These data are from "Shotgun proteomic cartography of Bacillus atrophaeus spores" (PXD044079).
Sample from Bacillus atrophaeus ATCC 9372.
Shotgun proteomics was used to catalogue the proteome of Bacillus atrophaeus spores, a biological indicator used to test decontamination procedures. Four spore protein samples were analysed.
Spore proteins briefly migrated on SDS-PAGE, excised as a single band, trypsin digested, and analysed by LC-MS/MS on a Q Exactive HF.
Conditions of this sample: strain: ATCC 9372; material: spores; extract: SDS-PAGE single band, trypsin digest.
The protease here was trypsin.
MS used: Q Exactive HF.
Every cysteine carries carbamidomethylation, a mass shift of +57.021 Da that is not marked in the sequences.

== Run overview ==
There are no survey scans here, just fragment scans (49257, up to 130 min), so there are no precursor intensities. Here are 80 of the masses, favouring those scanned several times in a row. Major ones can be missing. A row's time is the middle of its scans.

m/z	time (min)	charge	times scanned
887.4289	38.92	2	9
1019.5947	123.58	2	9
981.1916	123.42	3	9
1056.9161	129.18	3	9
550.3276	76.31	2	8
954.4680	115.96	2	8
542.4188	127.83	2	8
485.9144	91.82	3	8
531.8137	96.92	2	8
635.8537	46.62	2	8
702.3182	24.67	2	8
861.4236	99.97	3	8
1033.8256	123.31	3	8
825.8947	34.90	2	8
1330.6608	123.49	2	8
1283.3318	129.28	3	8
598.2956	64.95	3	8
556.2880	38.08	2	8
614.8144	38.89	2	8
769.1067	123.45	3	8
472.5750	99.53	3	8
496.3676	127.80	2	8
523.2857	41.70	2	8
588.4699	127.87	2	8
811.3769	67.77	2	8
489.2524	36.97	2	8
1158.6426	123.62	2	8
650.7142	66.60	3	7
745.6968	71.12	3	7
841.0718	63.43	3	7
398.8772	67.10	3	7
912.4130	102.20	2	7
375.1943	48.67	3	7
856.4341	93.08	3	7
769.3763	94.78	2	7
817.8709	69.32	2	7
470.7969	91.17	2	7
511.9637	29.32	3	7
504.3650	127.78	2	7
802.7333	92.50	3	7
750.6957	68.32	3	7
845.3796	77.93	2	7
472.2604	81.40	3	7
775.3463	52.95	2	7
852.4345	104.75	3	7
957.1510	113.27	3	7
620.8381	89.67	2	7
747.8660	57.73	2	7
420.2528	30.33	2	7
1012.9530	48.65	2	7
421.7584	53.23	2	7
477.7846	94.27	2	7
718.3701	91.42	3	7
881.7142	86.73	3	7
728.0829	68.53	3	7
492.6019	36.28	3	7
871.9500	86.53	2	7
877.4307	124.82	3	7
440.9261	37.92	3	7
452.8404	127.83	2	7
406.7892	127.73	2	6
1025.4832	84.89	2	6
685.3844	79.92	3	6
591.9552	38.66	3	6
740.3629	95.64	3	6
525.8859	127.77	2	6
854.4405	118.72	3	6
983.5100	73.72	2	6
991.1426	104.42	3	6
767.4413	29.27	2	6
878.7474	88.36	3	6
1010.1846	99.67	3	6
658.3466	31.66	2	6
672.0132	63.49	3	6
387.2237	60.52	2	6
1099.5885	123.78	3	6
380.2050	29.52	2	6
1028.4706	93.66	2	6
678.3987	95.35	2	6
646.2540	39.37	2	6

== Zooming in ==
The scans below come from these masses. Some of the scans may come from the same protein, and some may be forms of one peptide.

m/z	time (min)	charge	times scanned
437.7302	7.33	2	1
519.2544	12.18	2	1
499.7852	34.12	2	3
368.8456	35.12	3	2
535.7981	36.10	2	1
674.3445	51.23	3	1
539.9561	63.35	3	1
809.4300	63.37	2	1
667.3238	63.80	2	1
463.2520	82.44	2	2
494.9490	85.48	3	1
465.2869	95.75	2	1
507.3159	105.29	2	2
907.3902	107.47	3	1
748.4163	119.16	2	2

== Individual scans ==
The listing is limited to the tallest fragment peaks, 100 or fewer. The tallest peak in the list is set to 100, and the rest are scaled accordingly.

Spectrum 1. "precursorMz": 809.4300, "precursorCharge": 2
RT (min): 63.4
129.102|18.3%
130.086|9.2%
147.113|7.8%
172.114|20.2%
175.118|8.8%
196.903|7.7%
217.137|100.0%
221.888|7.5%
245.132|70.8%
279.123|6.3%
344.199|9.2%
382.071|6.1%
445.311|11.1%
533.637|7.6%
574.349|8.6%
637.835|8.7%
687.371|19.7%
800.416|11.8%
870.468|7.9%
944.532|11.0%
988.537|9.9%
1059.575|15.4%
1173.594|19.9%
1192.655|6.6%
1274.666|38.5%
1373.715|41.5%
Labelled peaks: 147.113 (y1 +K); 445.311 (y4 +GLK); 574.349 (y5 +E); 944.532 (y8 +QEL); 1059.575 (y9 +D); 1173.594 (y10 +N); 1274.666 (y11 +T); 637.835 (y11++); 1373.715 (y12 +V); 687.371 (y12++); 245.132 (b2 +MI); 344.199 (b3 +V); 129.102 (y1-H2O); 130.086 (y1-NH3); 217.137 (a2); 800.416 (prec-H2O++)
Rank 1: MIVTNDQELEGLKK
Assignment confidence: 0.99

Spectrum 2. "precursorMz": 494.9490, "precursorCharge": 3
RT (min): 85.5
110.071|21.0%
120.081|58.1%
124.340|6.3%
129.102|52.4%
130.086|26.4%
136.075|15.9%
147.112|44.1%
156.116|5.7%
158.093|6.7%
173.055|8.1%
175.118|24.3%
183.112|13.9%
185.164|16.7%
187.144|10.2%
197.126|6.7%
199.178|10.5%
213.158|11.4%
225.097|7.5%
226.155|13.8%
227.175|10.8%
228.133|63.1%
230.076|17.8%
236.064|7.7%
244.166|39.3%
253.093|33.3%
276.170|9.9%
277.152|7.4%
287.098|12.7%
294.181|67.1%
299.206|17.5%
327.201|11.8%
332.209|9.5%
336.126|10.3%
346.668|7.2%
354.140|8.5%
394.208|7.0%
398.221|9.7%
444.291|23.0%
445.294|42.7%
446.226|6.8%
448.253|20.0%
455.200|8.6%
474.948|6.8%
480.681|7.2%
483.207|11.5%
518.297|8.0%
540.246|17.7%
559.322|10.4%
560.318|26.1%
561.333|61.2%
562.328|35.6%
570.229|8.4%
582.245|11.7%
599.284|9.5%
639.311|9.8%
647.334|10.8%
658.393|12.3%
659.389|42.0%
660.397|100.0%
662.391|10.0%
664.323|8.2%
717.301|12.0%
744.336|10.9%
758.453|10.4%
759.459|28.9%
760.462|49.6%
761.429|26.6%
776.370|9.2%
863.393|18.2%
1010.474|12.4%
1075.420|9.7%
Labelled peaks: 147.112 (y1 +K); 244.166 (y2 +P); 448.253 (y4 +GF); 561.333 (y5 +L); 660.397 (y6 +V); 253.093 (b2 +DH); 354.140 (b3 +T); 582.245 (b5 +ID); 518.297 (b9++); 129.102 (y1-H2O); 130.086 (y1-NH3); 226.155 (y2-H2O); 336.126 (b3-H2O); 346.668 (b6-H2O++); 225.097 (a2); 110.071 (imm(H)); 120.081 (imm(F))
Rank 1: DHTIDKIVLGFPK
Assignment confidence: 0.99

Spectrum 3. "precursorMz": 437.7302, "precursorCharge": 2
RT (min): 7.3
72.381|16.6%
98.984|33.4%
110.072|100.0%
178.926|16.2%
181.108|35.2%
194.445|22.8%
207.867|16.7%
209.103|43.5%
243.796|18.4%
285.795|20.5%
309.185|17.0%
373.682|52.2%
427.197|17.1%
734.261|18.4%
Labelled peaks: 209.103 (b2 +HA); 181.108 (a2); 110.072 (imm(H))
Rank 1: HAESFRK
Assignment confidence: 0.60
Other contenders: anything else (confidence 0.40)

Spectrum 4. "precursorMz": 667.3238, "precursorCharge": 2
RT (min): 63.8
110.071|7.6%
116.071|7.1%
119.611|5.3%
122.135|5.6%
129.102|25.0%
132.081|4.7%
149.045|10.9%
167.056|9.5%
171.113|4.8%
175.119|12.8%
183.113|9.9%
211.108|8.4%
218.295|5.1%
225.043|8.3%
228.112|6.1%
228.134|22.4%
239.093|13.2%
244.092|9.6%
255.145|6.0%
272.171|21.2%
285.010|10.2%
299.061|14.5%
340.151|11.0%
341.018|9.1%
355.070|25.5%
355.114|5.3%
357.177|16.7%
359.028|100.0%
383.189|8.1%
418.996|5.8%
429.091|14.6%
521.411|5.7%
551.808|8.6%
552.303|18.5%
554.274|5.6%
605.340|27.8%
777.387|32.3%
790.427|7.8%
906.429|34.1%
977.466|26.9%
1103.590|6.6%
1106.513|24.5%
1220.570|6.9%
Labelled peaks: 175.119 (y1 +R); 272.171 (y2 +P); 605.340 (y5 +YGL); 777.387 (y7 +GD); 906.429 (y8 +E); 977.466 (y9 +A); 1106.513 (y10 +E); 228.134 (b2 +IN); 357.177 (b3 +E); 255.145 (y2-NH3); 211.108 (b2-NH3); 340.151 (b3-NH3)
Rank 1: INEAEGDYGLPR
Assignment confidence: 0.99

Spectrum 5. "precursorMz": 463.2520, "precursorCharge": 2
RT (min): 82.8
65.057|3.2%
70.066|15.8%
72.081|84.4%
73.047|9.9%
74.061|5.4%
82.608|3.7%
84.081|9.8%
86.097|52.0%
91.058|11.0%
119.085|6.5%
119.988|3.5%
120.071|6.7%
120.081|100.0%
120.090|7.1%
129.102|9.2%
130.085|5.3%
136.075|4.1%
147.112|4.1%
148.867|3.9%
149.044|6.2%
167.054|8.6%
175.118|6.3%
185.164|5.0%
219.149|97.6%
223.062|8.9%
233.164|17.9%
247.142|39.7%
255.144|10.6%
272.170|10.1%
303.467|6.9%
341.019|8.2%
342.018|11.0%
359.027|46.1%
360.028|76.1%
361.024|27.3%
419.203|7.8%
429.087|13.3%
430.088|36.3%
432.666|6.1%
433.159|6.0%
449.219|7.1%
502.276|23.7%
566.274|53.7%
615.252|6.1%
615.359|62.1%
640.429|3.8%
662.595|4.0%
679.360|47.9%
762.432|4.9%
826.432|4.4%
Labelled peaks: 175.118 (y1 +R); 272.170 (y2 +P); 419.203 (y3 +M[Oxidation]); 566.274 (y4 +F); 679.360 (y5 +I); 826.432 (y6 +F); 247.142 (b2 +VF); 255.144 (y2-NH3); 502.276 (y4-CH4SO); 615.359 (y5-CH4SO); 762.432 (y6-CH4SO); 219.149 (a2); 70.066 (imm(P)); 72.081 (imm(V)); 86.097 (imm(L/I)); 120.081 (imm(F))
Rank 1: VFIFM[Oxidation]PR
Assignment confidence: 0.99

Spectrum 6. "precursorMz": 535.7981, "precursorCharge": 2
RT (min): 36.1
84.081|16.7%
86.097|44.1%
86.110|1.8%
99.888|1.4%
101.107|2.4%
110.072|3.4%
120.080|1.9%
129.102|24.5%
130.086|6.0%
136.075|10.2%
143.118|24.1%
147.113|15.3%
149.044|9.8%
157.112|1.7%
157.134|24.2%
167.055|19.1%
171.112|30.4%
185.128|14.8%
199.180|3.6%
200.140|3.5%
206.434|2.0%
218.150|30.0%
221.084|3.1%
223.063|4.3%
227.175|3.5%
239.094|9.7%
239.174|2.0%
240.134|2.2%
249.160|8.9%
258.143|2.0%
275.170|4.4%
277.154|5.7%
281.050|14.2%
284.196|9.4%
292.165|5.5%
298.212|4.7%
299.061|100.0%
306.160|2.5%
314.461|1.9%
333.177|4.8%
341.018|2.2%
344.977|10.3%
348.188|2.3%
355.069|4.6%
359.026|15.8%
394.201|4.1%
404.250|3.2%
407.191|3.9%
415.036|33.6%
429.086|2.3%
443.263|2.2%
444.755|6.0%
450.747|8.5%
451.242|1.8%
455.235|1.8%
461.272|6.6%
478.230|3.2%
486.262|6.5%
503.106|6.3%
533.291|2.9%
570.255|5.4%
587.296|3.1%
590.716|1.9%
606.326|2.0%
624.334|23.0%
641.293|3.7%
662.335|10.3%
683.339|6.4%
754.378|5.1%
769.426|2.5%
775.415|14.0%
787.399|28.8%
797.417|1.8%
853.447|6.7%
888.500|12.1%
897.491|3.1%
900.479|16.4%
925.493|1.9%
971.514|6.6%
Labelled peaks: 147.113 (y1 +K); 218.150 (y2 +A); 333.177 (y3 +D); 461.272 (y4 +K); 624.334 (y5 +Y); 787.399 (y6 +Y); 394.201 (y6++); 900.479 (y7 +L); 450.747 (y7++); 971.514 (y8 +A); 486.262 (y8++); 171.112 (b2 +VA); 284.196 (b3 +L); 853.447 (b7); 129.102 (y1-H2O); 130.086 (y1-NH3); 200.140 (y2-H2O); 443.263 (y4-H2O); 606.326 (y5-H2O); 143.118 (a2); 407.191 (YKD internal); 478.230 (YKDA internal); 570.255 (YYKD internal); 84.081 (imm(K-NH3)); 86.097 (imm(L/I)); 101.107 (imm(K)); 136.075 (imm(Y))
Rank 1: VALYYKDAK
Assignment confidence: 0.99

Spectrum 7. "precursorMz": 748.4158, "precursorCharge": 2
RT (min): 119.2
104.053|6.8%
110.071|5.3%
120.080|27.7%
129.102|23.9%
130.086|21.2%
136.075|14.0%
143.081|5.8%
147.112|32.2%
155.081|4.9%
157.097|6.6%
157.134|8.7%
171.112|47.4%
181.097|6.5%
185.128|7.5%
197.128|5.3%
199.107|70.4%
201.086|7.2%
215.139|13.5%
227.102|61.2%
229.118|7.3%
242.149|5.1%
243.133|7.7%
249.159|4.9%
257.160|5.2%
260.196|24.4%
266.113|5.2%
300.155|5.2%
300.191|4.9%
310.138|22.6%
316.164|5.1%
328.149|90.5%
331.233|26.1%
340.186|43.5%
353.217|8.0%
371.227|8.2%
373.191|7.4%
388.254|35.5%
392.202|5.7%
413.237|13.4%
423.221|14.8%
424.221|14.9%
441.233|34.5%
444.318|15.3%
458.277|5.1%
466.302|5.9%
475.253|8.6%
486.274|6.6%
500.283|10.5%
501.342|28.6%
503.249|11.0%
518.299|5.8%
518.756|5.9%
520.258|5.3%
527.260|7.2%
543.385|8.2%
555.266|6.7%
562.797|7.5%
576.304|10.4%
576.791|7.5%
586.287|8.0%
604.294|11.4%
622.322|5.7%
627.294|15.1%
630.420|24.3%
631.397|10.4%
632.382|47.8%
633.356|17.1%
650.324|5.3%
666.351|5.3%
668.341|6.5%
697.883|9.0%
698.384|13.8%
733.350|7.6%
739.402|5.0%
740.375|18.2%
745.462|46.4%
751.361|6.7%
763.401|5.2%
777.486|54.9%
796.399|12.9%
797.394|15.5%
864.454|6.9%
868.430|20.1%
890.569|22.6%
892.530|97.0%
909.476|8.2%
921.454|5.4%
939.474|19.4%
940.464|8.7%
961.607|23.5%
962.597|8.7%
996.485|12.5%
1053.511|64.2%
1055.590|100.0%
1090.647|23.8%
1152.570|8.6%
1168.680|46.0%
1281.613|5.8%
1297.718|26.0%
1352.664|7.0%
Labelled peaks: 147.112 (y1 +K); 260.196 (y2 +I); 331.233 (y3 +A); 388.254 (y4 +G); 501.342 (y5 +L); 632.382 (y6 +M); 745.462 (y7 +I); 892.530 (y8 +F); 1055.590 (y9 +Y); 1168.680 (y10 +L); 1297.718 (y11 +E); 697.883 (y12++ +P); 199.107 (b2 +TP); 328.149 (b3 +E); 441.233 (b4 +L); 604.294 (b5 +Y); 751.361 (b6 +F); 864.454 (b7 +I); 129.102 (y1-H2O); 130.086 (y1-NH3); 371.227 (y4-NH3); 181.097 (b2-H2O); 310.138 (b3-H2O); 423.221 (b4-H2O); 586.287 (b5-H2O); 733.350 (b6-H2O); 171.112 (a2); 300.155 (a3); 413.237 (a4); 576.304 (a5); 739.402 (prec-H2O++); 157.134 (AI-CO internal); 185.128 (AI internal); 215.139 (EL-CO internal); 227.102 (PE internal); 242.149 (LGA internal); 243.133 (EL internal); 340.186 (PEL internal); 373.191 (MLGA internal); 392.202 (FIM internal); 424.221 (LYF internal); 503.249 (PELY internal); 763.401 (PELYFI internal); 104.053 (imm(M)); 120.080 (imm(F)); 136.075 (imm(Y)); 698.384 (y12++ M+1)
Rank 1: TPELYFIMLGAIK
Assignment confidence: 0.99

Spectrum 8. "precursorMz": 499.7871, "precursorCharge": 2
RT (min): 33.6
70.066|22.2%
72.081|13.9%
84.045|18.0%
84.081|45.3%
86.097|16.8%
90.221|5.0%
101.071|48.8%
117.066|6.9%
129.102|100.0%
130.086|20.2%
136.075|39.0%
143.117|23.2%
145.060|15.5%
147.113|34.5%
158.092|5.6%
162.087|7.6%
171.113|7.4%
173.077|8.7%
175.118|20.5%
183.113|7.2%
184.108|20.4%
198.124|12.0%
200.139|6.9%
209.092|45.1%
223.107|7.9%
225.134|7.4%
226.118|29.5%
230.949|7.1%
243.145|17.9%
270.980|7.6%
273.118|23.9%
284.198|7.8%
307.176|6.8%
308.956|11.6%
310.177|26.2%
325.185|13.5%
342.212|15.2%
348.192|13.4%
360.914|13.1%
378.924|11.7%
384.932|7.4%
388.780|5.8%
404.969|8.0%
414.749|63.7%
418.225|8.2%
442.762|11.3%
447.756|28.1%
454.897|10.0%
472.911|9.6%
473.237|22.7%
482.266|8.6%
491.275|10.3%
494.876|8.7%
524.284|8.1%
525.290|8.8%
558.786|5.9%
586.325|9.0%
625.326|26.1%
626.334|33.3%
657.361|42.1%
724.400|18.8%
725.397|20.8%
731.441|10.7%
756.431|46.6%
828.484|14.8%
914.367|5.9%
Labelled peaks: 147.113 (y1 +K); 310.177 (y2 +Y); 473.237 (y3 +Y); 586.325 (y4 +L); 657.361 (y5 +A); 756.431 (y6 +V); 442.762 (y7++ +K); 243.145 (b2 +NK); 342.212 (b3 +V); 129.102 (y1-H2O); 130.086 (y1-NH3); 225.134 (b2-H2O); 226.118 (b2-NH3); 325.185 (b3-NH3); 198.124 (b4-H2O++); 418.225 (b7-NH3++); 491.275 (prec-NH3++); 284.198 (VAL internal); 348.192 (ALY internal); 72.081 (imm(V)); 84.081 (imm(K-NH3)); 86.097 (imm(L/I)); 136.075 (imm(Y))
Rank 1: NKVALYYK
Assignment confidence: 0.99
Likely also present: SGQVTYSVR [z=2] - 145.060 (b2); 175.118 (y1); 273.118 (b3); 524.284 (y4); 625.326 (y5); 724.400 (y6)

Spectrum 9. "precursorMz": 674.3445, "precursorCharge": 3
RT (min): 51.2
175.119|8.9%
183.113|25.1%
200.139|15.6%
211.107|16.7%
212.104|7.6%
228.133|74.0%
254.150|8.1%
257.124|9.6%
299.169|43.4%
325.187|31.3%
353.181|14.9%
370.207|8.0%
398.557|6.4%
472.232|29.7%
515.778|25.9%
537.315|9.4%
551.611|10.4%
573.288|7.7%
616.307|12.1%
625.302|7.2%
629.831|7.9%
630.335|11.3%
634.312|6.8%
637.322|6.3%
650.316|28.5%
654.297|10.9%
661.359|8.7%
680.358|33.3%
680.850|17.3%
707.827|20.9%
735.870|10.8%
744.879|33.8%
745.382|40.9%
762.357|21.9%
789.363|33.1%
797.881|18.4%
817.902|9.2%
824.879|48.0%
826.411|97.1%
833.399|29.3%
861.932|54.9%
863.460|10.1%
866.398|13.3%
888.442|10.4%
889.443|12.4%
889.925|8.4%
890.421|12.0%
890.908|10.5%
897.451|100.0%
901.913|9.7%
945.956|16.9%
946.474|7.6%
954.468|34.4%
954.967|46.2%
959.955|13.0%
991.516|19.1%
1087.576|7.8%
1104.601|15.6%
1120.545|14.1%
Labelled peaks: 537.315 (y4); 515.778 (y8++); 573.288 (y9++ +D); 629.831 (y10++ +I); 680.358 (y11++ +T); 744.879 (y12++ +E); 826.411 (y13++ +Y); 861.932 (y14++ +A); 897.451 (y15++ +A); 954.468 (y16++ +N); 228.133 (b2 +LN); 299.169 (b3 +A); 370.207 (b4 +A); 735.870 (y12-H2O++); 817.902 (y13-NH3++); 888.442 (y15-H2O++); 945.956 (y16-NH3++); 211.107 (b2-NH3); 353.181 (b4-NH3); 634.312 (b11-NH3++); 200.139 (a2); 257.124 (NAA internal); 630.335 (y10++ M+1); 745.382 (y12++ M+1); 954.967 (y16++ M+1)
Rank 1: LNAAYETIDRHAESFRK
Assignment confidence: 0.99

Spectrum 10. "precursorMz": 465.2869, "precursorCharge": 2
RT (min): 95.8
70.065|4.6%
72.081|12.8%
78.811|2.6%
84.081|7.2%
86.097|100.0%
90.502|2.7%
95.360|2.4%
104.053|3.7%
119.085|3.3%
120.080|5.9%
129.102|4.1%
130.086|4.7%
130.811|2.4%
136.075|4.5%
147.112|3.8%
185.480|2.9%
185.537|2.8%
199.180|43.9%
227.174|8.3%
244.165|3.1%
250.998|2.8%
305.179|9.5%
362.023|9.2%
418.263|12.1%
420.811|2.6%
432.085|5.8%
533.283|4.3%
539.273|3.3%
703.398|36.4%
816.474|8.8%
Labelled peaks: 147.112 (y1 +K); 305.179 (y3 +GT); 418.263 (y4 +L); 533.283 (y5 +D); 703.398 (y7 +GL); 816.474 (y8 +L); 227.174 (b2 +IL); 129.102 (y1-H2O); 130.086 (y1-NH3); 199.180 (a2); 84.081 (imm(K-NH3)); 86.097 (imm(L/I))
Rank 1: ILGLDLGTK
Assignment confidence: 0.99

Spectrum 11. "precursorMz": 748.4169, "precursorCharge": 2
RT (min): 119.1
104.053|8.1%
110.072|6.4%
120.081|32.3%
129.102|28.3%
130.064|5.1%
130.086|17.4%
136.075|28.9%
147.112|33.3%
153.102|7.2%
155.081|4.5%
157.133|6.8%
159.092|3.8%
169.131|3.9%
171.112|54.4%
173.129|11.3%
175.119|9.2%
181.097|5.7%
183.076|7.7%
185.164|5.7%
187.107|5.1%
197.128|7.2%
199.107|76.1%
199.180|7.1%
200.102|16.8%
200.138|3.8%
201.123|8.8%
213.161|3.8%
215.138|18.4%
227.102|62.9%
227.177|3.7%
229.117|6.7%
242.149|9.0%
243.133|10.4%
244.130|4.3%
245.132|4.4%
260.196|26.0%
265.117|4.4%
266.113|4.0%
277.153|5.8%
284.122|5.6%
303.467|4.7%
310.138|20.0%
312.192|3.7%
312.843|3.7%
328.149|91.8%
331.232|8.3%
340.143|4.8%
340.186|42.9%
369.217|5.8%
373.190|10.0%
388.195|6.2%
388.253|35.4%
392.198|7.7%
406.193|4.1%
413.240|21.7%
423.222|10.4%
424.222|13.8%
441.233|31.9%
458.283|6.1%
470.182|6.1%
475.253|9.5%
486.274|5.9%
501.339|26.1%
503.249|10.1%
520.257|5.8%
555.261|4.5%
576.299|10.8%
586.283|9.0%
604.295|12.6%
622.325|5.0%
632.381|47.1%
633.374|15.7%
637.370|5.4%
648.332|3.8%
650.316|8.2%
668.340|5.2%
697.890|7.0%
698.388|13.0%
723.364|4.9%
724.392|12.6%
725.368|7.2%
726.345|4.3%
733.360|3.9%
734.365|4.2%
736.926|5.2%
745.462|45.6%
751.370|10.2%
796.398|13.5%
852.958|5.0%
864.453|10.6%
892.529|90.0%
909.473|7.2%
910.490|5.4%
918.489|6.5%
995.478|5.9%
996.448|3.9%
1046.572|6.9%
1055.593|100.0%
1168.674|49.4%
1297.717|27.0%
The same precursor as scan 7 and at about the same time. Shared peaks include that scan's y5, y6, y7, y8, y9, y10, y11 and y12++.
Labelled peaks: 147.112 (y1 +K); 260.196 (y2 +I); 331.232 (y3 +A); 388.253 (y4 +G); 501.339 (y5 +L); 632.381 (y6 +M); 745.462 (y7 +I); 892.529 (y8 +F); 1055.593 (y9 +Y); 1168.674 (y10 +L); 1297.717 (y11 +E); 697.890 (y12++ +P); 199.107 (b2 +TP); 328.149 (b3 +E); 441.233 (b4 +L); 604.295 (b5 +Y); 751.370 (b6 +F); 864.453 (b7 +I); 129.102 (y1-H2O); 130.086 (y1-NH3); 181.097 (b2-H2O); 310.138 (b3-H2O); 423.222 (b4-H2O); 586.283 (b5-H2O); 733.360 (b6-H2O); 171.112 (a2); 413.240 (a4); 576.299 (a5); 723.364 (a6); 215.138 (EL-CO internal); 227.102 (PE internal); 242.149 (LGA internal); 243.133 (EL internal); 245.132 (IM internal); 277.153 (LY internal); 340.186 (PEL internal); 373.190 (MLGA internal); 392.198 (FIM internal); 406.193 (ELY internal); 424.222 (LYF internal); 503.249 (PELY internal); 555.261 (YFIM internal); 650.316 (PELYF internal); 104.053 (imm(M)); 120.081 (imm(F)); 136.075 (imm(Y))
Rank 1: TPELYFIMLGAIK
Assignment confidence: 0.99

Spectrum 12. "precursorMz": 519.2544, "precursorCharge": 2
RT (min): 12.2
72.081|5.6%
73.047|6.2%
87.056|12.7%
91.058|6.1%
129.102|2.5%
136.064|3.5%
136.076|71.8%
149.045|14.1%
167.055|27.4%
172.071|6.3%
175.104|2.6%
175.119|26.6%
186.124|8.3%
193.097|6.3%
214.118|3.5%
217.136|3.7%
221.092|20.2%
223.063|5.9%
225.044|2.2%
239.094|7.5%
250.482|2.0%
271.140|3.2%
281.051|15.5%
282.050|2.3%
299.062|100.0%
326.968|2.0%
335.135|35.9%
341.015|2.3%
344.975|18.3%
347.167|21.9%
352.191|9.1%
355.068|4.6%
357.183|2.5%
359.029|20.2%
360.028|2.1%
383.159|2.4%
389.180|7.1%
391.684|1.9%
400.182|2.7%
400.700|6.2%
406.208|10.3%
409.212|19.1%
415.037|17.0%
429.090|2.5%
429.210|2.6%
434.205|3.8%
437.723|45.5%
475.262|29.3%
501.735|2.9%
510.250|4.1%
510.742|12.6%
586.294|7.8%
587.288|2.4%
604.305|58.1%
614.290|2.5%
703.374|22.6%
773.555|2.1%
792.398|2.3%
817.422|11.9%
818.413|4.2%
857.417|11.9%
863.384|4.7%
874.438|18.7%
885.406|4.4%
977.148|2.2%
Labelled peaks: 175.119 (y1 +R); 347.167 (y3 +GD); 475.262 (y4 +K); 604.305 (y5 +E); 703.374 (y6 +V); 352.191 (y6++); 817.422 (y7 +N); 409.212 (y7++); 874.438 (y8 +G); 437.723 (y8++); 221.092 (b2 +YG); 335.135 (b3 +N); 434.205 (b4 +V); 863.384 (b8); 586.294 (y5-H2O); 400.700 (y7-NH3++); 857.417 (y8-NH3); 429.210 (y8-NH3++); 193.097 (a2); 406.208 (a4); 510.250 (prec-H2O++); 510.742 (prec-NH3++); 172.071 (GN internal); 186.124 (KG internal); 214.118 (NV internal); 271.140 (GNV internal); 400.182 (GNVE internal); 72.081 (imm(V)); 87.056 (imm(N)); 136.076 (imm(Y))
Rank 1: YGNVEKGDR
Assignment confidence: 0.99

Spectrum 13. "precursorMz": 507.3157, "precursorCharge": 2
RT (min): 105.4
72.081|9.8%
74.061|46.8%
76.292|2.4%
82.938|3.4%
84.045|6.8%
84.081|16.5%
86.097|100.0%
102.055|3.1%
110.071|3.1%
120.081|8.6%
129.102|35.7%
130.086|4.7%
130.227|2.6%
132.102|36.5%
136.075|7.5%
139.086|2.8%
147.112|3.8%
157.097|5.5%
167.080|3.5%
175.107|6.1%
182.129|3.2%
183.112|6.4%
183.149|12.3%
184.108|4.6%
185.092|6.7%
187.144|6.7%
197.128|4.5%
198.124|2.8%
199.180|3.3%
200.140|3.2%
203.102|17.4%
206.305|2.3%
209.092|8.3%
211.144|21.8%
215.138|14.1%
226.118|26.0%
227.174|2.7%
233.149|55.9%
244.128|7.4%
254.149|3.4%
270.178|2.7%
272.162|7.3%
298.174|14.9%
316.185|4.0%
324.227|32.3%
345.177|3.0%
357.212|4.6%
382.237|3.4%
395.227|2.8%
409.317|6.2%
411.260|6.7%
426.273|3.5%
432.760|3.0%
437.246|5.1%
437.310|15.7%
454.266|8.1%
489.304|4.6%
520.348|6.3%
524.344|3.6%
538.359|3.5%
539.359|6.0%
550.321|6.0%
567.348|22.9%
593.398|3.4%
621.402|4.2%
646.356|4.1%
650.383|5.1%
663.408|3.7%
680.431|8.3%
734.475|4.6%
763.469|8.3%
Labelled peaks: 132.102 (y1 +L); 233.149 (y2 +T); 244.128 (b2 +DK); 454.266 (b4 +PI); 567.348 (b5 +I); 680.431 (b6 +L); 215.138 (y2-H2O); 316.185 (y3-H2O); 226.118 (b2-H2O); 550.321 (b5-NH3); 663.408 (b6-NH3); 763.469 (b7-H2O); 382.237 (b7-H2O++); 432.760 (b8-H2O++); 175.107 (TT-CO internal); 183.149 (PI-CO internal); 185.092 (TT-H2O internal); 199.180 (II-CO internal); 203.102 (TT internal); 211.144 (PI internal); 227.174 (II internal); 324.227 (PII internal); 437.310 (PIIL internal); 538.359 (PIILT internal); 74.061 (imm(T)); 84.081 (imm(K-NH3)); 86.097 (imm(L/I))
Rank 1: DKPIILTTL
Assignment confidence: 0.98

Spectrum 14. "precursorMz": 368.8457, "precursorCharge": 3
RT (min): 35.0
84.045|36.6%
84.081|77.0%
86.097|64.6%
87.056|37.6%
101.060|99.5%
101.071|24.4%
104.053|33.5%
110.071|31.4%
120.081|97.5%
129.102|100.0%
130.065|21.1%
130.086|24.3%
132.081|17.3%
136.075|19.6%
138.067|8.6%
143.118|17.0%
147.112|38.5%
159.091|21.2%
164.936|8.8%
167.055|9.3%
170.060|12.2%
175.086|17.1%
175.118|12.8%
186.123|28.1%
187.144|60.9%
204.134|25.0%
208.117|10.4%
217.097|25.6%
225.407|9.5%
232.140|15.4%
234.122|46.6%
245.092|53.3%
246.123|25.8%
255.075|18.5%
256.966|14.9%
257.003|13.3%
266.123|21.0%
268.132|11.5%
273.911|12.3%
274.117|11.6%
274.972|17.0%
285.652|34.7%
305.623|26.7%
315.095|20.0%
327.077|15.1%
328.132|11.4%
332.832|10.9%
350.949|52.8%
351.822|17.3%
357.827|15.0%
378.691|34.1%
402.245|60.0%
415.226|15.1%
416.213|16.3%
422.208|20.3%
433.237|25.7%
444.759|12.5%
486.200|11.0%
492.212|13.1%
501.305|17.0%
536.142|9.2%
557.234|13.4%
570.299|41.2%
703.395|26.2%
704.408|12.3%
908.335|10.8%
Labelled peaks: 147.112 (y1 +K); 204.134 (y2 +G); 433.237 (y4 +QT); 570.299 (y5 +H); 285.652 (y5++); 378.691 (y6++ +W); 422.208 (y7++ +S); 129.102 (y1-H2O); 130.086 (y1-NH3); 186.123 (y2-H2O); 415.226 (y4-H2O); 416.213 (y4-NH3); 208.117 (y4-H2O++); 245.092 (b2-NH3); 328.132 (b5-NH3++); 87.056 (a1); 234.122 (a2); 84.045 (imm(Q-NH3)); 84.081 (imm(K-NH3)); 101.071 (imm(Q)); 110.071 (imm(H)); 120.081 (imm(F)); 159.091 (imm(W))
Rank 1: NFSWHQTGK
Assignment confidence: 0.99

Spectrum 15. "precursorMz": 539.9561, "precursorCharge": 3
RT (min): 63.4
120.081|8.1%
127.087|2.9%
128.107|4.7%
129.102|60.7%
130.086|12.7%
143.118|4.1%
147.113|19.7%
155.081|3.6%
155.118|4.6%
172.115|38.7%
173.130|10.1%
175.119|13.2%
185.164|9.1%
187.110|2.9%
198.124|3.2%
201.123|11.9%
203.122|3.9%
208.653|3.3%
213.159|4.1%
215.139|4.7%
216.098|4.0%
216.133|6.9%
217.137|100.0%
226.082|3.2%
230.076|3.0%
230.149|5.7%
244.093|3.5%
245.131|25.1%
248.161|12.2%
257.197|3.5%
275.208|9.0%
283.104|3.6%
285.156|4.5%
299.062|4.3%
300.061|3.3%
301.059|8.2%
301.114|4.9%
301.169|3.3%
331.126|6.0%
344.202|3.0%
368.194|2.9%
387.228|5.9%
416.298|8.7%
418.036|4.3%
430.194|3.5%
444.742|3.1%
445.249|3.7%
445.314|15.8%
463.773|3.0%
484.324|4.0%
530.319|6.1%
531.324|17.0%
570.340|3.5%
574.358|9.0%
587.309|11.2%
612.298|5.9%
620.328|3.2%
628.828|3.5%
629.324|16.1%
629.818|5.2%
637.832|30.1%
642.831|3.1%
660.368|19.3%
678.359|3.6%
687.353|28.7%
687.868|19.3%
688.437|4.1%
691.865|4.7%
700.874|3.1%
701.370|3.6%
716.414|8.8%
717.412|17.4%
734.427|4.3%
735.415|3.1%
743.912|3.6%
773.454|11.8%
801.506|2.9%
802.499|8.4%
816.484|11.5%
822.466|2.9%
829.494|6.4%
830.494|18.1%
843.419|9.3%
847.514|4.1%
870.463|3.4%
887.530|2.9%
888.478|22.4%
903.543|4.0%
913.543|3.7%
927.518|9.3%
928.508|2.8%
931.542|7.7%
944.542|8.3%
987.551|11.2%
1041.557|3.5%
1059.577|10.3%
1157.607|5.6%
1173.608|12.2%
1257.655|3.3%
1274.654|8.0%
Same neutral mass as scan 1, in a different charge state and at about the same time. The peaks in common include scan 1's y1, y4, y5, y8, y9, y10, y11 and y11++.
Labelled peaks: 147.113 (y1 +K); 275.208 (y2 +K); 445.314 (y4 +GL); 574.358 (y5 +E); 816.484 (y7 +EL); 944.542 (y8 +Q); 1059.577 (y9 +D); 1173.608 (y10 +N); 587.309 (y10++); 1274.654 (y11 +T); 637.832 (y11++); 743.912 (y13++ +IV); 245.131 (b2 +MI); 344.202 (b3 +V); 445.249 (b4 +T); 129.102 (y1-H2O); 130.086 (y1-NH3); 257.197 (y2-H2O); 927.518 (y8-NH3); 463.773 (y8-H2O++); 1041.557 (y9-H2O); 628.828 (y11-H2O++); 629.324 (y11-NH3++); 678.359 (y12-H2O++); 217.137 (a2); 331.126 (TND internal); 430.194 (VTND internal)
Rank 1: MIVTNDQELEGLKK
Assignment confidence: 0.99
Likely also present: SKENGLVDLEDLKR [z=3] - 175.119 (y1); 216.133 (b2); 416.298 (y3); 531.324 (y4); 660.368 (y5); 773.454 (y6); 843.419 (b8); 888.478 (y7); 987.551 (y8)

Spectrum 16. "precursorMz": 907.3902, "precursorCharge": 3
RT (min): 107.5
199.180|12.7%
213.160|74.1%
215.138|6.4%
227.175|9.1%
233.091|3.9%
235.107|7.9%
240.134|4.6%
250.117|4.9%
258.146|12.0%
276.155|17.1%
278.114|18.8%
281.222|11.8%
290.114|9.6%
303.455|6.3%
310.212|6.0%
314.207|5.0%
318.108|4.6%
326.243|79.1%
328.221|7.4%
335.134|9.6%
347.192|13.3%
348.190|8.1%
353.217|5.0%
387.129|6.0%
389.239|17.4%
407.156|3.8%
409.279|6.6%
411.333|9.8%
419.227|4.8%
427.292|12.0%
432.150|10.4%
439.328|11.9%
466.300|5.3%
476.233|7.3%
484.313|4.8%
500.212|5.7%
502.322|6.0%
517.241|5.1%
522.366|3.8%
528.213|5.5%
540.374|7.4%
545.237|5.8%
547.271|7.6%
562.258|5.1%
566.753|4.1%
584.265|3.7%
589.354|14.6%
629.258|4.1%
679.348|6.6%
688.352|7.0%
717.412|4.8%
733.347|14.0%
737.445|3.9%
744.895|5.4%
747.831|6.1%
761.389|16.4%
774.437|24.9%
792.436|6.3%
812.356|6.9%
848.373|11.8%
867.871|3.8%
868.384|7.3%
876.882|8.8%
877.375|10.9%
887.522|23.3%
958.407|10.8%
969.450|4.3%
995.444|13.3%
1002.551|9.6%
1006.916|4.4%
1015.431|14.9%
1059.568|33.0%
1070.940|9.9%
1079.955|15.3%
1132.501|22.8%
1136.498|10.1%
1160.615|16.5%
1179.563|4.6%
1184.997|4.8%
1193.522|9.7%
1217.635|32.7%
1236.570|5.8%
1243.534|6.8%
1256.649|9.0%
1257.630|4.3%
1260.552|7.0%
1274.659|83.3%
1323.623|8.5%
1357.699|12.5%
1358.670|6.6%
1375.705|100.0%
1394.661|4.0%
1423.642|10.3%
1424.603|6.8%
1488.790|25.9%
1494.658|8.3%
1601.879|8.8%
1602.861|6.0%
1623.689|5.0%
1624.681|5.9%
Labelled peaks: 276.155 (y2 +EK); 347.192 (y3 +A); 476.233 (y4 +E); 547.271 (y5 +A); 733.347 (y6 +W); 848.373 (y7 +D); 995.444 (y8 +F); 1132.501 (y9 +H); 566.753 (y9++); 1260.552 (y10 +Q); 1423.642 (y11 +Y); 1494.658 (y12 +A); 747.831 (y12++); 1623.689 (y13 +E); 812.356 (y13++); 876.882 (y14++ +E); 958.407 (y15++ +Y); 1015.431 (y16++ +N); 1079.955 (y17++ +E); 1136.498 (y18++ +L); 1193.522 (y19++ +N); 335.134 (b3 +GNY); 562.258 (b5 +NL); 258.146 (y2-H2O); 1243.534 (y10-NH3); 867.871 (y14-H2O++); 1006.916 (y16-NH3++); 1070.940 (y17-H2O++); 1184.997 (y19-NH3++); 318.108 (b3-NH3); 432.150 (b4-NH3); 545.237 (b5-NH3); 407.156 (ENY internal); 1624.681 (y13 M+1)
Rank 1: GNYNLENYEEAYQHFDWAEAEK
Assignment confidence: 0.99

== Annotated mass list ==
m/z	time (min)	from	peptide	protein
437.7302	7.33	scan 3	HAESFRK (uncertain)	acetate--CoA ligase (A0ABM5M020), if the peptide is right
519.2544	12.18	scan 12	YGNVEKGDR	acetate--CoA ligase (A0ABM5M020)
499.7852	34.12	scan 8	NKVALYYK	acetate--CoA ligase (A0ABM5M020)
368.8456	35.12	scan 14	NFSWHQTGK	acetate--CoA ligase (A0ABM5M020)
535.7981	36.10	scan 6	VALYYKDAK	acetate--CoA ligase (A0ABM5M020)
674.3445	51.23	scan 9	LNAAYETIDRHAESFRK	acetate--CoA ligase (A0ABM5M020)
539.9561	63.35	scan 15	MIVTNDQELEGLKK	map
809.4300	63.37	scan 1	MIVTNDQELEGLKK	map
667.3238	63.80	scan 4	INEAEGDYGLPR	Putative pre-16S rRNA nuclease (A0ABM5LZA0)
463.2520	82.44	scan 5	VFIFM[Oxidation]PR	acetate--CoA ligase (A0ABM5M020)
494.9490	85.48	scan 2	DHTIDKIVLGFPK	Putative pre-16S rRNA nuclease (A0ABM5LZA0)
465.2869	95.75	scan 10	ILGLDLGTK	Putative pre-16S rRNA nuclease (A0ABM5LZA0)
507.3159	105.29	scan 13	DKPIILTTL	map
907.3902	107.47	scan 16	GNYNLENYEEAYQHFDWAEAEK	acetate--CoA ligase (A0ABM5M020)
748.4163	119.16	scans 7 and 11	TPELYFIMLGAIK	acetate--CoA ligase (A0ABM5M020)

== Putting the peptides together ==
- Scans 1, 13 and 15: 2 peptides of Methionine aminopeptidase (map, A0ABN3Z8L6). These scans cover residues 1-14 and 241-249 of its 249 residues.
- Scans 2, 4 and 10: 3 peptides of Putative pre-16S rRNA nuclease (BATR1942_11410, A0ABM5LZA0). These scans cover residues 3-11, 33-44 and 51-63 of its 138 residues.
- Scans 5, 6, 7, 8, 9, 11, 12, 14 and 16: 8 peptides of acetate--CoA ligase (BATR1942_12650, A0ABM5M020). These scans cover residues 11-69 and 93-121 of its 572 residues. Scan 3 may belong here too.